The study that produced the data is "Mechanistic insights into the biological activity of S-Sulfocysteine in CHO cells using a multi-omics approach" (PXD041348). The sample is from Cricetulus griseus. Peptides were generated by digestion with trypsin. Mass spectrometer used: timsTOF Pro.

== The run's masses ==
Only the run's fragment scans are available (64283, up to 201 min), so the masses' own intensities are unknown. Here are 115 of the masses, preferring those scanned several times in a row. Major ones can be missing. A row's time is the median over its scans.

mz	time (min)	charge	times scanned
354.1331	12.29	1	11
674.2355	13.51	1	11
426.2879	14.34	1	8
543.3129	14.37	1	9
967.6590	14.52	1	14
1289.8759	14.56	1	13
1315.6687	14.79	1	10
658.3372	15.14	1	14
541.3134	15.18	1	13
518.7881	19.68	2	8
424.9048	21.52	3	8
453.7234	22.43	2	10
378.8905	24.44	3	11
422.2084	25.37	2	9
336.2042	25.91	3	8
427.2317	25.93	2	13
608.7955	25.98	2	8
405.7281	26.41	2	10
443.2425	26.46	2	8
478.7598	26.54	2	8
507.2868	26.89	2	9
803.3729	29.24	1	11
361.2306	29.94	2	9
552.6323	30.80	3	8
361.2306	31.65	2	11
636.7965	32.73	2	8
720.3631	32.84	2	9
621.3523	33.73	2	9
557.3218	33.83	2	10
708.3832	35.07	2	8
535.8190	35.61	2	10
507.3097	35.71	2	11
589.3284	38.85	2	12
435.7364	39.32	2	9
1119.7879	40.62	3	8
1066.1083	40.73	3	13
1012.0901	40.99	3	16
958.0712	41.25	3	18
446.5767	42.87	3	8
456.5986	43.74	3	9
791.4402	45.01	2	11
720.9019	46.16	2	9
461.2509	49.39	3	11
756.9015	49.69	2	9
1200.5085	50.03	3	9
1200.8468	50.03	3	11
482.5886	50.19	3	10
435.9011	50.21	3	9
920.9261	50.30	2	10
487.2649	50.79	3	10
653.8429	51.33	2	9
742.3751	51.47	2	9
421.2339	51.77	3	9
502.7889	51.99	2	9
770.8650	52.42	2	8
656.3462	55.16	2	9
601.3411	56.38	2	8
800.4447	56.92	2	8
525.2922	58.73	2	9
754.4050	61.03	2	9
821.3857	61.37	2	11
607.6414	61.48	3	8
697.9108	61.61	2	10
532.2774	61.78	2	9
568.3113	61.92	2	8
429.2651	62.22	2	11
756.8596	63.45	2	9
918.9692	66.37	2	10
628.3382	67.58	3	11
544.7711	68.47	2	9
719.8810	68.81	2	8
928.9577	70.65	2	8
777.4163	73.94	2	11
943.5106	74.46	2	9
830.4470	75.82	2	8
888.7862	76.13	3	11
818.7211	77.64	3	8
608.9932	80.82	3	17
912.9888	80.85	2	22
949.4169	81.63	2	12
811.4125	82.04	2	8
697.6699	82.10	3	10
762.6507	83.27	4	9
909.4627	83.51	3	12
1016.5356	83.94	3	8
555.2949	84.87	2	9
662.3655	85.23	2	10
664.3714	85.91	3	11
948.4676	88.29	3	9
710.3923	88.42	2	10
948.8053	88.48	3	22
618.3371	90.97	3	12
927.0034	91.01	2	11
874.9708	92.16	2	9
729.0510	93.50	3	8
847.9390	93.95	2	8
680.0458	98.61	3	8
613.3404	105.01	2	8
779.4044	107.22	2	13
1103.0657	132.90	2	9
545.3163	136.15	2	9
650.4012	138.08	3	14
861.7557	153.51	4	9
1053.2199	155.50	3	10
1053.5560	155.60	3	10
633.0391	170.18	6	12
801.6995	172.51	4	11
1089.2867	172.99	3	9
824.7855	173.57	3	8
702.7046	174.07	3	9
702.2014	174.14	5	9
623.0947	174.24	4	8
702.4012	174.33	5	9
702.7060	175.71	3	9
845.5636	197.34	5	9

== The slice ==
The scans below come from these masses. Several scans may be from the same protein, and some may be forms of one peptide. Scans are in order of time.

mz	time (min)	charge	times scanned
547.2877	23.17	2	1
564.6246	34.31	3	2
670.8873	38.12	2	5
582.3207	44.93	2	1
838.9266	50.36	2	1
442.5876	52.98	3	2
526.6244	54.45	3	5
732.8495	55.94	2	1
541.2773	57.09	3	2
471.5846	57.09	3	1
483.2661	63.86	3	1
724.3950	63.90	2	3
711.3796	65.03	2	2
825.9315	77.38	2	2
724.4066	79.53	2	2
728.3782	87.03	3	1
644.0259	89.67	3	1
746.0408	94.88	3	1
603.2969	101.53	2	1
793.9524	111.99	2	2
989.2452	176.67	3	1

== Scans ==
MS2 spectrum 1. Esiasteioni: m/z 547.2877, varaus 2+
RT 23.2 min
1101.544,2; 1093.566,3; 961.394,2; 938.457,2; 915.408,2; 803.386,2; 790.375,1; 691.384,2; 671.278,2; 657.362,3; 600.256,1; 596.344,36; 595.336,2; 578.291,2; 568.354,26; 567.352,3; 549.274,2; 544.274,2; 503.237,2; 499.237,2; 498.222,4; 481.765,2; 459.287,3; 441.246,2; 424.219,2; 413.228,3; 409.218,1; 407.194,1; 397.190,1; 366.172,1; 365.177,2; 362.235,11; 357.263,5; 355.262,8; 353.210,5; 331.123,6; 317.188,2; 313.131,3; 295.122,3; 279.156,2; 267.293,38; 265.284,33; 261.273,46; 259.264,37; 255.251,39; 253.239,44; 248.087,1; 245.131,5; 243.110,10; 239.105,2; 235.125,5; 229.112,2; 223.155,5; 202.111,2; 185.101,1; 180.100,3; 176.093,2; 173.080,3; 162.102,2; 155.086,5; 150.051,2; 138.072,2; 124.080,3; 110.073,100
Interpretation: unassigned

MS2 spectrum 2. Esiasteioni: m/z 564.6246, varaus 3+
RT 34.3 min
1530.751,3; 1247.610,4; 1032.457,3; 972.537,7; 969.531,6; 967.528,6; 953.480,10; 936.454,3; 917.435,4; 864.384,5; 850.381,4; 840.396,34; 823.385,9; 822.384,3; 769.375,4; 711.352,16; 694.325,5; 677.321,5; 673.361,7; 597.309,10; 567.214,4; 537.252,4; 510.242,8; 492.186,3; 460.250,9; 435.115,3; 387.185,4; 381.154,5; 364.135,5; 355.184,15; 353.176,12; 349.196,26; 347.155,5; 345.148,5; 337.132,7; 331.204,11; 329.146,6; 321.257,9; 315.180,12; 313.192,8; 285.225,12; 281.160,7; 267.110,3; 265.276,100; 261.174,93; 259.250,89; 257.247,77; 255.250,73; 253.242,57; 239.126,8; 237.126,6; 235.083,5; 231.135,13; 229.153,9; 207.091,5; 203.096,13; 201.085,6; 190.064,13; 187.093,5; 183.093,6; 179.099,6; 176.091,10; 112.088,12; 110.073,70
Interpretation: [+304.2071]-QRADEDVEAAQR, 0.90
Assignments:
112.09	imm R-17
179.10	y3-17^2+
673.36	y6
917.44	y8
1032.46	y9
1247.61	b8

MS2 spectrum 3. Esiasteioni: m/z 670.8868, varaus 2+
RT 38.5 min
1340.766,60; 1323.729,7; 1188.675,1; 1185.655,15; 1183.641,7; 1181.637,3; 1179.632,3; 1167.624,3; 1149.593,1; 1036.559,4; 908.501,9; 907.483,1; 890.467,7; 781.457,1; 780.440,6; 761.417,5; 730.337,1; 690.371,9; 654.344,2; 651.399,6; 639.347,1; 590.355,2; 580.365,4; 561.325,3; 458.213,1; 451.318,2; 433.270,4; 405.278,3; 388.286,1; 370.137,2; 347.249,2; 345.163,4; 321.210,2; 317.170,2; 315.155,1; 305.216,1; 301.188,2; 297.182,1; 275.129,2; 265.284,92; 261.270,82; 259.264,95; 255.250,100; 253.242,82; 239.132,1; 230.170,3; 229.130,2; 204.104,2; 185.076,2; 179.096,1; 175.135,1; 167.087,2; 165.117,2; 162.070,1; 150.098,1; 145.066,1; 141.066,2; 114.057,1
Interpretation: [+304.2071]-AGQEAEK[+304.2071], 0.90
Assignments:
305.22	cleaved tag
405.28	a2
433.27	b2
451.32	y1
561.33	b3
580.37	y2
651.40	y3
690.37	b4
761.42	b5
780.44	y4
890.47	b6
908.50	y5
1340.77	parent

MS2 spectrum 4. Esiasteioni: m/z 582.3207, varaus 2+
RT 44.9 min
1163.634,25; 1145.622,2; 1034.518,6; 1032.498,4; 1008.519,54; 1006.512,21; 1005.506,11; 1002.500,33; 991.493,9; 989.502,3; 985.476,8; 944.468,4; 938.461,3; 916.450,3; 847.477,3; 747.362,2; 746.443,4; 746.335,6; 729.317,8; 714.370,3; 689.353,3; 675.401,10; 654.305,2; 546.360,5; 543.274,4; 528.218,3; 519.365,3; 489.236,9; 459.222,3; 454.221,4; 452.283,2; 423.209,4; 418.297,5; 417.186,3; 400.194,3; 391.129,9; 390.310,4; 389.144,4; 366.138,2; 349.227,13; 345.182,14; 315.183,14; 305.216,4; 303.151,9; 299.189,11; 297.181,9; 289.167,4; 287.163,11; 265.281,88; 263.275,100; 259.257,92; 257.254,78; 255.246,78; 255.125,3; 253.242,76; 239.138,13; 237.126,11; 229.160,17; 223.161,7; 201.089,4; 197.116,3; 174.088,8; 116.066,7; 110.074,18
Interpretation: [+304.2071]-LQEAENR, 0.90
Assignments:
289.17	y2
305.22	cleaved tag
390.31	a1
400.19	y3-18
418.30	b1
489.24	y4
546.36	b2
675.40	b3
729.32	y6-17
746.34	y6
746.44	b4
1163.63	parent

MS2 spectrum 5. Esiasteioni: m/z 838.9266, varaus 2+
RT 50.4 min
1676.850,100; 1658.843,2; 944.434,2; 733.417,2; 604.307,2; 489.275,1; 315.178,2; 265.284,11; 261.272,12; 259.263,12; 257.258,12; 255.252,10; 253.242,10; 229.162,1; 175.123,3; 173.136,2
Interpretation: [+304.2071]-TAGAQPQDDSIGGR, 0.60 or something unlisted, 0.40
Assignments:
489.28	y5
604.31	y6
733.42	b5
944.43	y9
1676.85	parent

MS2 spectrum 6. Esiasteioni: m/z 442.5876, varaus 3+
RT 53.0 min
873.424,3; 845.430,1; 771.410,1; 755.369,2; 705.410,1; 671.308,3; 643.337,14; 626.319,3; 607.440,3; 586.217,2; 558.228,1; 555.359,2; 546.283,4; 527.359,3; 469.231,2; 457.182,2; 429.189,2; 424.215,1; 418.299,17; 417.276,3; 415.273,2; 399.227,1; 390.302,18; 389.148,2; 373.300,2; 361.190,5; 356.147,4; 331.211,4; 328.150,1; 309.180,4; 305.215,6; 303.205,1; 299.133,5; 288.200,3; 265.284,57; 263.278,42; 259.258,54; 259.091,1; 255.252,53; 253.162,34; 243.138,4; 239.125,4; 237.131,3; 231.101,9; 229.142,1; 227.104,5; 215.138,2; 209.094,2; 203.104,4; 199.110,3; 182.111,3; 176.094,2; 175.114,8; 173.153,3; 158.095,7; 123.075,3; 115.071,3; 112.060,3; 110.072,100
Interpretation: [+304.2071]-LHQPEEIR, 0.98
Assignments:
110.07	imm H
158.10	y1-17
288.20	y2
305.22	cleaved tag
356.15	internal-PEE
390.30	a1
418.30	b1
469.23	internal-PEEI
527.36	a2
546.28	y4
555.36	b2
626.32	y5-17
643.34	y5
771.41	y6

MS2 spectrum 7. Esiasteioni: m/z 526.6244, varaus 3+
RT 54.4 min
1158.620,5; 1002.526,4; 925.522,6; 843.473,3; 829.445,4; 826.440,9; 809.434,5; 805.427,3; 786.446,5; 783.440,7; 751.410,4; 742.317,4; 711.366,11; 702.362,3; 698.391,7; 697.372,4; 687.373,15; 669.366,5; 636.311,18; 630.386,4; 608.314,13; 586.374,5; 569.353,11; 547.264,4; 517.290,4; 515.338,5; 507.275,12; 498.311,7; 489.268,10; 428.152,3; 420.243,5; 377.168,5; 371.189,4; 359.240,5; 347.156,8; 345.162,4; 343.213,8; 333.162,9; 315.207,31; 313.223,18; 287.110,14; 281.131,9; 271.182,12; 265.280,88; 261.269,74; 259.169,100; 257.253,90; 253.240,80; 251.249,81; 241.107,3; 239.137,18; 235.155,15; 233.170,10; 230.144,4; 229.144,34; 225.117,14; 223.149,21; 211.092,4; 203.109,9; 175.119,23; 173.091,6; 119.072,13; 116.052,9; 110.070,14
Interpretation: [+304.2071]-DSEVQEAALRR, 0.90
Assignments:
175.12	y1
420.24	b1
489.27	b2-18
498.31	y4-17
507.28	b2
515.34	y4
569.35	y5-17
586.37	y5
608.31	a3
636.31	b3
698.39	y6-17
826.44	y7-17
843.47	y7
925.52	y8-17
1158.62	y10

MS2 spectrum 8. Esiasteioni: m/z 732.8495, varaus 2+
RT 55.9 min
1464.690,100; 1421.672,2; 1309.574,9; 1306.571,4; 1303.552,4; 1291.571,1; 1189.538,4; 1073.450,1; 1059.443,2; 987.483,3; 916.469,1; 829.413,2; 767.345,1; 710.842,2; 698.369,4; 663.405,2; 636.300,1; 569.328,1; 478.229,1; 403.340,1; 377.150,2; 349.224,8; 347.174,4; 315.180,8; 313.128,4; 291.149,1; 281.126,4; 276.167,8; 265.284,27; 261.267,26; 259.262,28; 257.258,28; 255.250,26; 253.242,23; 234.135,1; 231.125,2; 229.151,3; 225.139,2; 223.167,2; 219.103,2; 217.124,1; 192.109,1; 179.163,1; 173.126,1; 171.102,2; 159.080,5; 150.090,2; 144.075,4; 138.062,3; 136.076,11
Interpretation: [+304.2071]-TYEMSASDTR, 0.90
Assignments:
136.08	imm Y
276.17	y2
478.23	y4
569.33	b2
636.30	y6
698.37	b3
767.35	y7
829.41	b4
987.48	b6
1059.44	y9
1189.54	b8

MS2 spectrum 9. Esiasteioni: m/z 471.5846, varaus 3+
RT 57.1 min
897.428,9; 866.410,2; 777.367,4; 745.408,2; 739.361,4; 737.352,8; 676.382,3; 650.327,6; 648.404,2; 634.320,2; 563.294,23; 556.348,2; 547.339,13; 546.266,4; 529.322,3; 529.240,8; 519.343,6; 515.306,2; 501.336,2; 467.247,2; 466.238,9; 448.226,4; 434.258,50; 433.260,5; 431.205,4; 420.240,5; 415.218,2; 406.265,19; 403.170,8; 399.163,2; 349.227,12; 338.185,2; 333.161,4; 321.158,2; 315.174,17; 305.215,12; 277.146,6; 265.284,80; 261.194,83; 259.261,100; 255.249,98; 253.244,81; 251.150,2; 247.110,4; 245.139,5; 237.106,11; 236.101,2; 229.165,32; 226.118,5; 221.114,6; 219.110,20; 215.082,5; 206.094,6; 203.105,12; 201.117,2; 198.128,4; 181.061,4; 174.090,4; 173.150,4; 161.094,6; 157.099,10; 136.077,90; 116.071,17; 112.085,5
Interpretation: [+304.2071]-EIESSPQYR, 0.99
Assignments:
136.08	imm Y
305.22	cleaved tag
321.16	y2-17
338.19	y2
406.27	a1
434.26	b1
466.24	y3
519.34	a2
529.32	b2-18
546.27	y4-17
547.34	b2
563.29	y4
650.33	y5
676.38	b3
737.35	y6
745.41	b4-18
866.41	y7

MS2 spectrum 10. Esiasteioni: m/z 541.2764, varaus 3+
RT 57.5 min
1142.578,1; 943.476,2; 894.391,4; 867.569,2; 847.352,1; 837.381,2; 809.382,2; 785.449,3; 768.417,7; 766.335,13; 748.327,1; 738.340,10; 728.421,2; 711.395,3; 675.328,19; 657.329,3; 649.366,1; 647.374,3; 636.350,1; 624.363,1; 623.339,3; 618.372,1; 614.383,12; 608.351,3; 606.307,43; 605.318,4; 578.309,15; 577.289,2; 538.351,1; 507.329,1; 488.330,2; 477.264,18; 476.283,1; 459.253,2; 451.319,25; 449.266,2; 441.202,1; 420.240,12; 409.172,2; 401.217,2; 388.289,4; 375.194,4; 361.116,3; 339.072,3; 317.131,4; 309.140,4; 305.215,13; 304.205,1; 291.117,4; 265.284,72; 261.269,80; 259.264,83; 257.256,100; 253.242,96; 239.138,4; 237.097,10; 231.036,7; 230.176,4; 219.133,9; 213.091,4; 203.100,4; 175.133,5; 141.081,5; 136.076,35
Interpretation: [+304.2071]-DGEC[+57.0215]AGNYK[+304.2071], 0.99
Assignments:
136.08	imm Y
305.22	cleaved tag
361.12	internal-EC[+57.0215]A
420.24	b1
449.27	a2
451.32	y1
459.25	b2-18
477.26	b2
578.31	a3
606.31	b3
614.38	y2
711.40	y3-17
728.42	y3
738.34	a4
748.33	b4-18
766.34	b4
768.42	y4-17
785.45	y4
809.38	a5
837.38	b5
894.39	b6

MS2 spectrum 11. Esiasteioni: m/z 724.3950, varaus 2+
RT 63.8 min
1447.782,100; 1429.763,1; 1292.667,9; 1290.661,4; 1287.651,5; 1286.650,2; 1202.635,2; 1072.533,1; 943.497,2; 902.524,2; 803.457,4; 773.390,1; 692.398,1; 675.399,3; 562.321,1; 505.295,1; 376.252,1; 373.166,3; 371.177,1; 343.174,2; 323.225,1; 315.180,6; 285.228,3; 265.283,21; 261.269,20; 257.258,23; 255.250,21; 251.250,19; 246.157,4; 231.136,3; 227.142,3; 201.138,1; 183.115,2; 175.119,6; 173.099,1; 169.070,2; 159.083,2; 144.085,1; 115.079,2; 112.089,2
Interpretation: [+304.2071]-AEGLQVGQDAR, 0.90
Assignments:
175.12	y1
246.16	y2
343.17	y3-18
376.25	b1
505.30	b2
562.32	b3
675.40	b4
773.39	y7
803.46	b5
902.52	b6
943.50	y9
1072.53	y10
1202.64	b9
1447.78	parent

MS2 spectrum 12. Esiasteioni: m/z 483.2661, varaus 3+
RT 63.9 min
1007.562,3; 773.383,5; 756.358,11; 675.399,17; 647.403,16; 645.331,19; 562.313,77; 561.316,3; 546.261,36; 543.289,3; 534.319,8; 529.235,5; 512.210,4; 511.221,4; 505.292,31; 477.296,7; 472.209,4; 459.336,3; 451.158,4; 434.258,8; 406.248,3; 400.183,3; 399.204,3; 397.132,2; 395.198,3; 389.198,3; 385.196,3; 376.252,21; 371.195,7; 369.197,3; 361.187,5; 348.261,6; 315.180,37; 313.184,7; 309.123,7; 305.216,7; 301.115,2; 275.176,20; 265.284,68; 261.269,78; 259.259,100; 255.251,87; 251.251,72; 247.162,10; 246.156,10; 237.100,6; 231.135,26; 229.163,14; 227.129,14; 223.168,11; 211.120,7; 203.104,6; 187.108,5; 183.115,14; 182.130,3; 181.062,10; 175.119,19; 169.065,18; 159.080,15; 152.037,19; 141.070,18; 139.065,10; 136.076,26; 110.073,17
The same neutral mass as scan 11, at another charge and at about the same time. The peaks in common include scan 11's b1, b2, b3, b4, y1, y2 and y7.
Interpretation: [+304.2071]-AEGLQVGQDAR, 0.99
Assignments:
175.12	y1
246.16	y2
301.12	internal-GQD
305.22	cleaved tag
348.26	a1
361.19	y3
376.25	b1
400.18	internal-VGQD
472.21	y4-17
477.30	a2
505.29	b2
529.24	y5-17
534.32	a3
546.26	y5
562.31	b3
645.33	y6
647.40	a4
675.40	b4
756.36	y7-17
773.38	y7

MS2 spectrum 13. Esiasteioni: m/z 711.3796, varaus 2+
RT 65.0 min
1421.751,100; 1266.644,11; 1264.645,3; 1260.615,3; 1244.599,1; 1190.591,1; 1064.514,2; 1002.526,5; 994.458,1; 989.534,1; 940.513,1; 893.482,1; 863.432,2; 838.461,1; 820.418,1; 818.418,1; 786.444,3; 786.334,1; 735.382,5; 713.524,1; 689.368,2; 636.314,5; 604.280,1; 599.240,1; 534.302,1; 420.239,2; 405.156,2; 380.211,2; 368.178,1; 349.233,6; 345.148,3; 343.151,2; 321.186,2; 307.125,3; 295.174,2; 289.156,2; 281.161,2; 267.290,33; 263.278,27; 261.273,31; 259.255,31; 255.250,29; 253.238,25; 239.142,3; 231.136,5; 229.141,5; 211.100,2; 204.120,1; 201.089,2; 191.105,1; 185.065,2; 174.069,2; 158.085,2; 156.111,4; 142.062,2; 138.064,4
Compared with scan 7, this peptide measures about 156.11 Da lighter. The peaks in common include that scan's b1 and b3. Moved by the same mass: that scan's y10 to 1002.53 (y9 here).
Interpretation: [+304.2071]-DSEVQEAALR, 0.90
Assignments:
420.24	b1
636.31	b3
735.38	b4
786.44	y7
863.43	b5
1002.53	y9
1421.75	parent

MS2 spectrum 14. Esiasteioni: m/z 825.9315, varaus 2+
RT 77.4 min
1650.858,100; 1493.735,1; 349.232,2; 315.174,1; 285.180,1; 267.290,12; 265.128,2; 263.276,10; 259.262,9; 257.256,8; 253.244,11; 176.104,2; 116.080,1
Interpretation: [+304.2071]-EGTESAVLQDAAR, 0.60 or something unlisted, 0.40
Assignments:
1650.86	parent

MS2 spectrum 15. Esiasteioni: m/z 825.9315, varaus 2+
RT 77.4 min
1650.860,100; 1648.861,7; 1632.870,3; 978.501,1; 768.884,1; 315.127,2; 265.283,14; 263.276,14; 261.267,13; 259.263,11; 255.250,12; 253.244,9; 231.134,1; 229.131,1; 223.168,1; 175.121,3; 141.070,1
Interpretation: [+304.2071]-EGTESAVLQDAAR, 0.60 or something unlisted, 0.40
Assignments:
175.12	y1
229.13	y2-17
978.50	b7
1650.86	parent

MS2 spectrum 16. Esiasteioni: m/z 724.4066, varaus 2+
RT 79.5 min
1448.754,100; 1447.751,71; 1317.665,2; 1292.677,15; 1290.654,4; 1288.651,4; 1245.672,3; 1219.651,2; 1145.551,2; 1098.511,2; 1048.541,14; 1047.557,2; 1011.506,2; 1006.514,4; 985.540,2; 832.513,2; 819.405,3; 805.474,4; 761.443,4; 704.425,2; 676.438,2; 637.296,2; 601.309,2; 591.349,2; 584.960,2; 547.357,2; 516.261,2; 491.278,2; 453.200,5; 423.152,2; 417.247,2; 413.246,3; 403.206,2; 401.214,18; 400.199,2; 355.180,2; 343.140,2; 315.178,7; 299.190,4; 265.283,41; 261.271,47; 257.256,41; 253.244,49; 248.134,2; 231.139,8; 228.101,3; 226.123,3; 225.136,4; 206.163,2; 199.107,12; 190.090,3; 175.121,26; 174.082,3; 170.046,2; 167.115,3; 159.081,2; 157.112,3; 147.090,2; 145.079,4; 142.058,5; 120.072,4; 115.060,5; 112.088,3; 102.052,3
Interpretation: [+304.2071]-GTQLTPEELR, 0.90
Assignments:
112.09	imm R-17
175.12	y1
417.25	y3
591.35	b3
676.44	a4
704.43	b4
805.47	b5
985.54	y8

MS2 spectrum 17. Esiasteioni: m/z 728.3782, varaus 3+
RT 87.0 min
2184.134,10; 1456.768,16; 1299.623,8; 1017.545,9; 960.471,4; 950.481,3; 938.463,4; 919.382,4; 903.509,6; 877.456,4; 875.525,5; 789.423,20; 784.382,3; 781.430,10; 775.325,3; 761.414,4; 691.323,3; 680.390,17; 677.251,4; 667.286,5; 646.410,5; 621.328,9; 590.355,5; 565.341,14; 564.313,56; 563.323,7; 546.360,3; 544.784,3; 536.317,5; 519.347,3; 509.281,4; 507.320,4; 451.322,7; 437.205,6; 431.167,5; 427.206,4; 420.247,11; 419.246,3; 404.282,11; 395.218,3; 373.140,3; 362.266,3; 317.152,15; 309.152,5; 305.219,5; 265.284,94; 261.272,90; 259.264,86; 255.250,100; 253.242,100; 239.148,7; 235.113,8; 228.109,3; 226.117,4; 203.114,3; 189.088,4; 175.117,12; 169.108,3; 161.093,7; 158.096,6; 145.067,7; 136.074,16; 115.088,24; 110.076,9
Interpretation: [+304.2071]-VC[+57.0215]PQIDAENATDNK[+304.2071], 0.90
Assignments:
404.28	b1
451.32	y1
536.32	a2
564.31	b2
680.39	y3
781.43	y4
789.42	b4
1017.55	b6

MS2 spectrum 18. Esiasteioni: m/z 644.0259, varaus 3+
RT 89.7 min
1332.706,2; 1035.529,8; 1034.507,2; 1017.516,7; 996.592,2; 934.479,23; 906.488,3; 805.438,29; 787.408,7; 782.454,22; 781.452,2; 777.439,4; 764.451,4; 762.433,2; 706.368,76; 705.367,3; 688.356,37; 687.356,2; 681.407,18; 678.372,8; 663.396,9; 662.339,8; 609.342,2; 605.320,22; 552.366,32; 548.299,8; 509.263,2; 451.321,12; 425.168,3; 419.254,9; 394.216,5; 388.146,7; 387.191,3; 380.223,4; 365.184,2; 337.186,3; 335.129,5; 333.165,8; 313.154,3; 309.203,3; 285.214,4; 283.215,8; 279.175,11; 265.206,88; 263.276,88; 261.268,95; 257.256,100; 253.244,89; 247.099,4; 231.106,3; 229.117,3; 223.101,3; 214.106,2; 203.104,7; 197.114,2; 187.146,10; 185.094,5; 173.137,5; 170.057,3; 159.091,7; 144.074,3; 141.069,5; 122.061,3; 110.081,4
Interpretation: [+304.2071]-NEGTVETLTETK[+304.2071], 0.99
Assignments:
419.25	b1
451.32	y1
548.30	b2
552.37	y2
605.32	b3
663.40	y3-18
678.37	a4
681.41	y3
688.36	b4-18
706.37	b4
764.45	y4-18
777.44	a5
782.45	y4
805.44	b5
906.49	a6
934.48	b6
996.59	y6
1017.52	b7-18
1035.53	b7

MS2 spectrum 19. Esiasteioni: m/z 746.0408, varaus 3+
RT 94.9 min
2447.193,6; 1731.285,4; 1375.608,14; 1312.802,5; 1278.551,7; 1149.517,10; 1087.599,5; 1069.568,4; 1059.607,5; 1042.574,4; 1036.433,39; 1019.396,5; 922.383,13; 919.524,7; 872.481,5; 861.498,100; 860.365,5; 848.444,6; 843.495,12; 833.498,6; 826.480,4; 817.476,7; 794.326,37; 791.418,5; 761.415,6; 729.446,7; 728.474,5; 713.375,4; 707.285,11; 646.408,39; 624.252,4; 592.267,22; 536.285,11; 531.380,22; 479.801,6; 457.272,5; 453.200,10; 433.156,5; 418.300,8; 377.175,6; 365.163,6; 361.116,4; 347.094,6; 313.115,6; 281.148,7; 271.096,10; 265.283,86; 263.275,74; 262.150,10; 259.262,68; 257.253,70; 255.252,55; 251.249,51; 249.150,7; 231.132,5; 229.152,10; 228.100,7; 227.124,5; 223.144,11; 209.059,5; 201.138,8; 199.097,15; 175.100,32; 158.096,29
Interpretation: [+304.2071]-LLDTNPEINQSDSQDSR, 0.99
Assignments:
262.15	y2
377.18	y3
418.30	b1
531.38	b2
592.27	y5
646.41	b3
707.29	y6
729.45	b4-18
794.33	y7
833.50	a5
843.50	b5-18
861.50	b5
922.38	y8
1019.40	y9-17
1036.43	y9
1069.57	b7-18
1087.60	b7
1149.52	y10
1278.55	y11
1375.61	y12

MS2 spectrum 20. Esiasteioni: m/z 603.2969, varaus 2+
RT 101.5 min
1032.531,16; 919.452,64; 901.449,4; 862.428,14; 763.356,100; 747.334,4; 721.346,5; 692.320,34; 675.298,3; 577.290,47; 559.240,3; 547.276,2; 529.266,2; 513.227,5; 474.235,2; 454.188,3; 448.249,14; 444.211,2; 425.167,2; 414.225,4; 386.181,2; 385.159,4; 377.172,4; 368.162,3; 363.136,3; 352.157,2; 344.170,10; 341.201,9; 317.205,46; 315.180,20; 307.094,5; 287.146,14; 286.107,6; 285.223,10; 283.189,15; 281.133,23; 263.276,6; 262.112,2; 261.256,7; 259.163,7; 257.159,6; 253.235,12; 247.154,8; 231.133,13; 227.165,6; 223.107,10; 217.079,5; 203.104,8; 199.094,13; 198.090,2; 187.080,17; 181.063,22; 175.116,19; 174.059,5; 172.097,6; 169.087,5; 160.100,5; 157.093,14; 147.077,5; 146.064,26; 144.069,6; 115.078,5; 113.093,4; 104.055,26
Interpretation: [+42.0106]-MLGVADESSVR, 0.99
Assignments:
104.06	imm M
146.06	a1
174.06	b1
175.12	y1
257.16	y2-17
287.15	b2
344.17	b3
448.25	y4
577.29	y5
675.30	y6-17
692.32	y6
763.36	y7
862.43	y8
901.45	y9-18
919.45	y9
1032.53	y10

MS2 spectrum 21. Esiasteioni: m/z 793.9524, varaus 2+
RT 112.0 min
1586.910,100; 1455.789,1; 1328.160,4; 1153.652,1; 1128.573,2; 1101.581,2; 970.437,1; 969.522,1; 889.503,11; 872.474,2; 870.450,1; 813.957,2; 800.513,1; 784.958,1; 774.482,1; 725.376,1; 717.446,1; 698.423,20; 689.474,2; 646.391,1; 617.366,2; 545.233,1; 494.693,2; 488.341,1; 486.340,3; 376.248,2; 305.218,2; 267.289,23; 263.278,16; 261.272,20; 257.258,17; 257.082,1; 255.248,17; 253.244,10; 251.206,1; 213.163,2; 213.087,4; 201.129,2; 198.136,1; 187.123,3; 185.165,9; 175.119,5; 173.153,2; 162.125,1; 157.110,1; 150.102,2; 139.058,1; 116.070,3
Interpretation: [+304.2071]-EVLAGDPDVLVR, 0.90
Assignments:
157.11	y1-18
175.12	y1
305.22	cleaved tag
486.34	y4
698.42	y6
717.45	b4
774.48	b5
784.96	parent-18^2+
889.50	b6
1101.58	b8
1153.65	y11
1586.91	parent

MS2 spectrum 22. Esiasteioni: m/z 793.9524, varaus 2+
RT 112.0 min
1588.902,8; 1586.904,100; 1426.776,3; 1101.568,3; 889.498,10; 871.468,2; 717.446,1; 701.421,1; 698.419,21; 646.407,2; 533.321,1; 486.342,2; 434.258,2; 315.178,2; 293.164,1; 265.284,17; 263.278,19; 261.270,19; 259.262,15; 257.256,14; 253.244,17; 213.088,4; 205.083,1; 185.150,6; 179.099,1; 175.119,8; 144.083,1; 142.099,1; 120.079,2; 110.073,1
Same precursor as scan 21 and at about the same time. Shared peaks include that scan's b4, b6, b8, y1, y4 and y6.
Interpretation: [+304.2071]-EVLAGDPDVLVR, 0.99
Assignments:
175.12	y1
434.26	b1
486.34	y4
533.32	b2
646.41	b3
698.42	y6
717.45	b4
871.47	b6-18
889.50	b6
1101.57	b8
1586.90	parent

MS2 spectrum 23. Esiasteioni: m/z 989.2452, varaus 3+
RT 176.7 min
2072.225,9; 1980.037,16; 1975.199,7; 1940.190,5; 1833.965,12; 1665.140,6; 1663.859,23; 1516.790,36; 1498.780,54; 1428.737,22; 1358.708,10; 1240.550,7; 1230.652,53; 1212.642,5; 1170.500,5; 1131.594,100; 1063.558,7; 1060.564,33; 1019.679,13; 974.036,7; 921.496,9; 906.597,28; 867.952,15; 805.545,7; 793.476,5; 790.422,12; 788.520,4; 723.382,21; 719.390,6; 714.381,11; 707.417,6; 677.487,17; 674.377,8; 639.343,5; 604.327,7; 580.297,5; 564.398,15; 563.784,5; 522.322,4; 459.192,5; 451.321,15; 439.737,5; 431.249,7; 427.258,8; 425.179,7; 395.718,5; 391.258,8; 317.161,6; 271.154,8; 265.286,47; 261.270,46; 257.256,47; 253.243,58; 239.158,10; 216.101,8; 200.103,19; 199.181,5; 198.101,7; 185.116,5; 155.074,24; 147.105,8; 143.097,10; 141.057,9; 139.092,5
Interpretation: [+304.2071]-VEADAAQAAVQSAFAVLLTQLIK[+304.2071], 0.99
Assignments:
200.10	internal-AQ
451.32	y1
564.40	y2
677.49	y3
719.39	b4
788.52	y4-17
790.42	b5
805.55	y4
906.60	y5
1019.68	y6
1060.56	b8
1131.59	b9
1212.64	b10-18
1230.65	b10
1358.71	b11
1428.74	b12-17
1498.78	b13-18
1516.79	b13
1663.86	b14
1833.97	b16

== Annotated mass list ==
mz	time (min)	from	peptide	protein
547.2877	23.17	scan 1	no label	-
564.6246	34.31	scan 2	[+304.2071]-QRADEDVEAAQR	Def6
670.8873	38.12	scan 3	[+304.2071]-AGQEAEK[+304.2071]	Cyclin dependent kinase 13 (A0A8C2MQN1)
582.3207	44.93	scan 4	[+304.2071]-LQEAENR	Tmf1
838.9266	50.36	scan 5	[+304.2071]-TAGAQPQDDSIGGR (uncertain)	Trip12, if the peptide is right
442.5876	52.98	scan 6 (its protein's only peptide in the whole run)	[+304.2071]-LHQPEEIR	Entpd5 (rests on one peptide)
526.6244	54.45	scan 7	[+304.2071]-DSEVQEAALRR	Tmf1
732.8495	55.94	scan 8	[+304.2071]-TYEMSASDTR	Def6
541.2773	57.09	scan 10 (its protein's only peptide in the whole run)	[+304.2071]-DGEC[+57.0215]AGNYK[+304.2071]	Slpi (rests on one peptide)
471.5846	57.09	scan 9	[+304.2071]-EIESSPQYR	Ataxin 2-like (A0A8C2MF26)
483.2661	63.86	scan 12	[+304.2071]-AEGLQVGQDAR	Ataxin 2-like (A0A8C2MF26)
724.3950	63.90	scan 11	[+304.2071]-AEGLQVGQDAR	Ataxin 2-like (A0A8C2MF26)
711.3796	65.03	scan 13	[+304.2071]-DSEVQEAALR	Tmf1
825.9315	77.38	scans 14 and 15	[+304.2071]-EGTESAVLQDAAR (uncertain)	Ddx24, if the peptide is right
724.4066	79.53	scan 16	[+304.2071]-GTQLTPEELR	Hps6
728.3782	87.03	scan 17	[+304.2071]-VC[+57.0215]PQIDAENATDNK[+304.2071]	Kif21a
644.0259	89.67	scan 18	[+304.2071]-NEGTVETLTETK[+304.2071]	Ddx24
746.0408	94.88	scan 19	[+304.2071]-LLDTNPEINQSDSQDSR	Trip12
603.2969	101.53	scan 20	[+42.0106]-MLGVADESSVR	Kif21a
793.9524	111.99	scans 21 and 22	[+304.2071]-EVLAGDPDVLVR	Hps6
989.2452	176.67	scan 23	[+304.2071]-VEADAAQAAVQSAFAVLLTQLIK[+304.2071]	Cyclin dependent kinase 13 (A0A8C2MQN1)

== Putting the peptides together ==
- Scans 2 and 8: 2 peptides of IRF4-binding protein (Def6, A0A9J7KDS9). These scans cover residues 293-302 and 524-535 of its 634 residues.
- Scans 3 and 23: 2 peptides of Cyclin dependent kinase 13 (A0A8C2MQN1). These scans cover residues 111-117 and 1163-1185 of its 1505 residues.
- Scans 4, 7 and 13: 3 peptides of TATA element modulatory factor (Tmf1, G3GS63). These scans cover residues 679-689 and 751-757 of its 1094 residues.
- Scans 9, 11 and 12: 2 peptides of Ataxin 2-like (A0A8C2MF26). These scans cover residues 214-222 and 979-989 of its 994 residues.
- Scans 16, 21 and 22: 2 peptides of Hermansky-Pudlak syndrome 6 protein homolog (Hps6, G3HXV2). These scans cover residues 24-35 and 418-427 of its 806 residues.
- Scans 17 and 20: 2 peptides of Kinesin-like protein KIF21A (Kif21a, A0A8C2QGJ4). These scans cover residues 1-11 and 239-252 of its 1672 residues.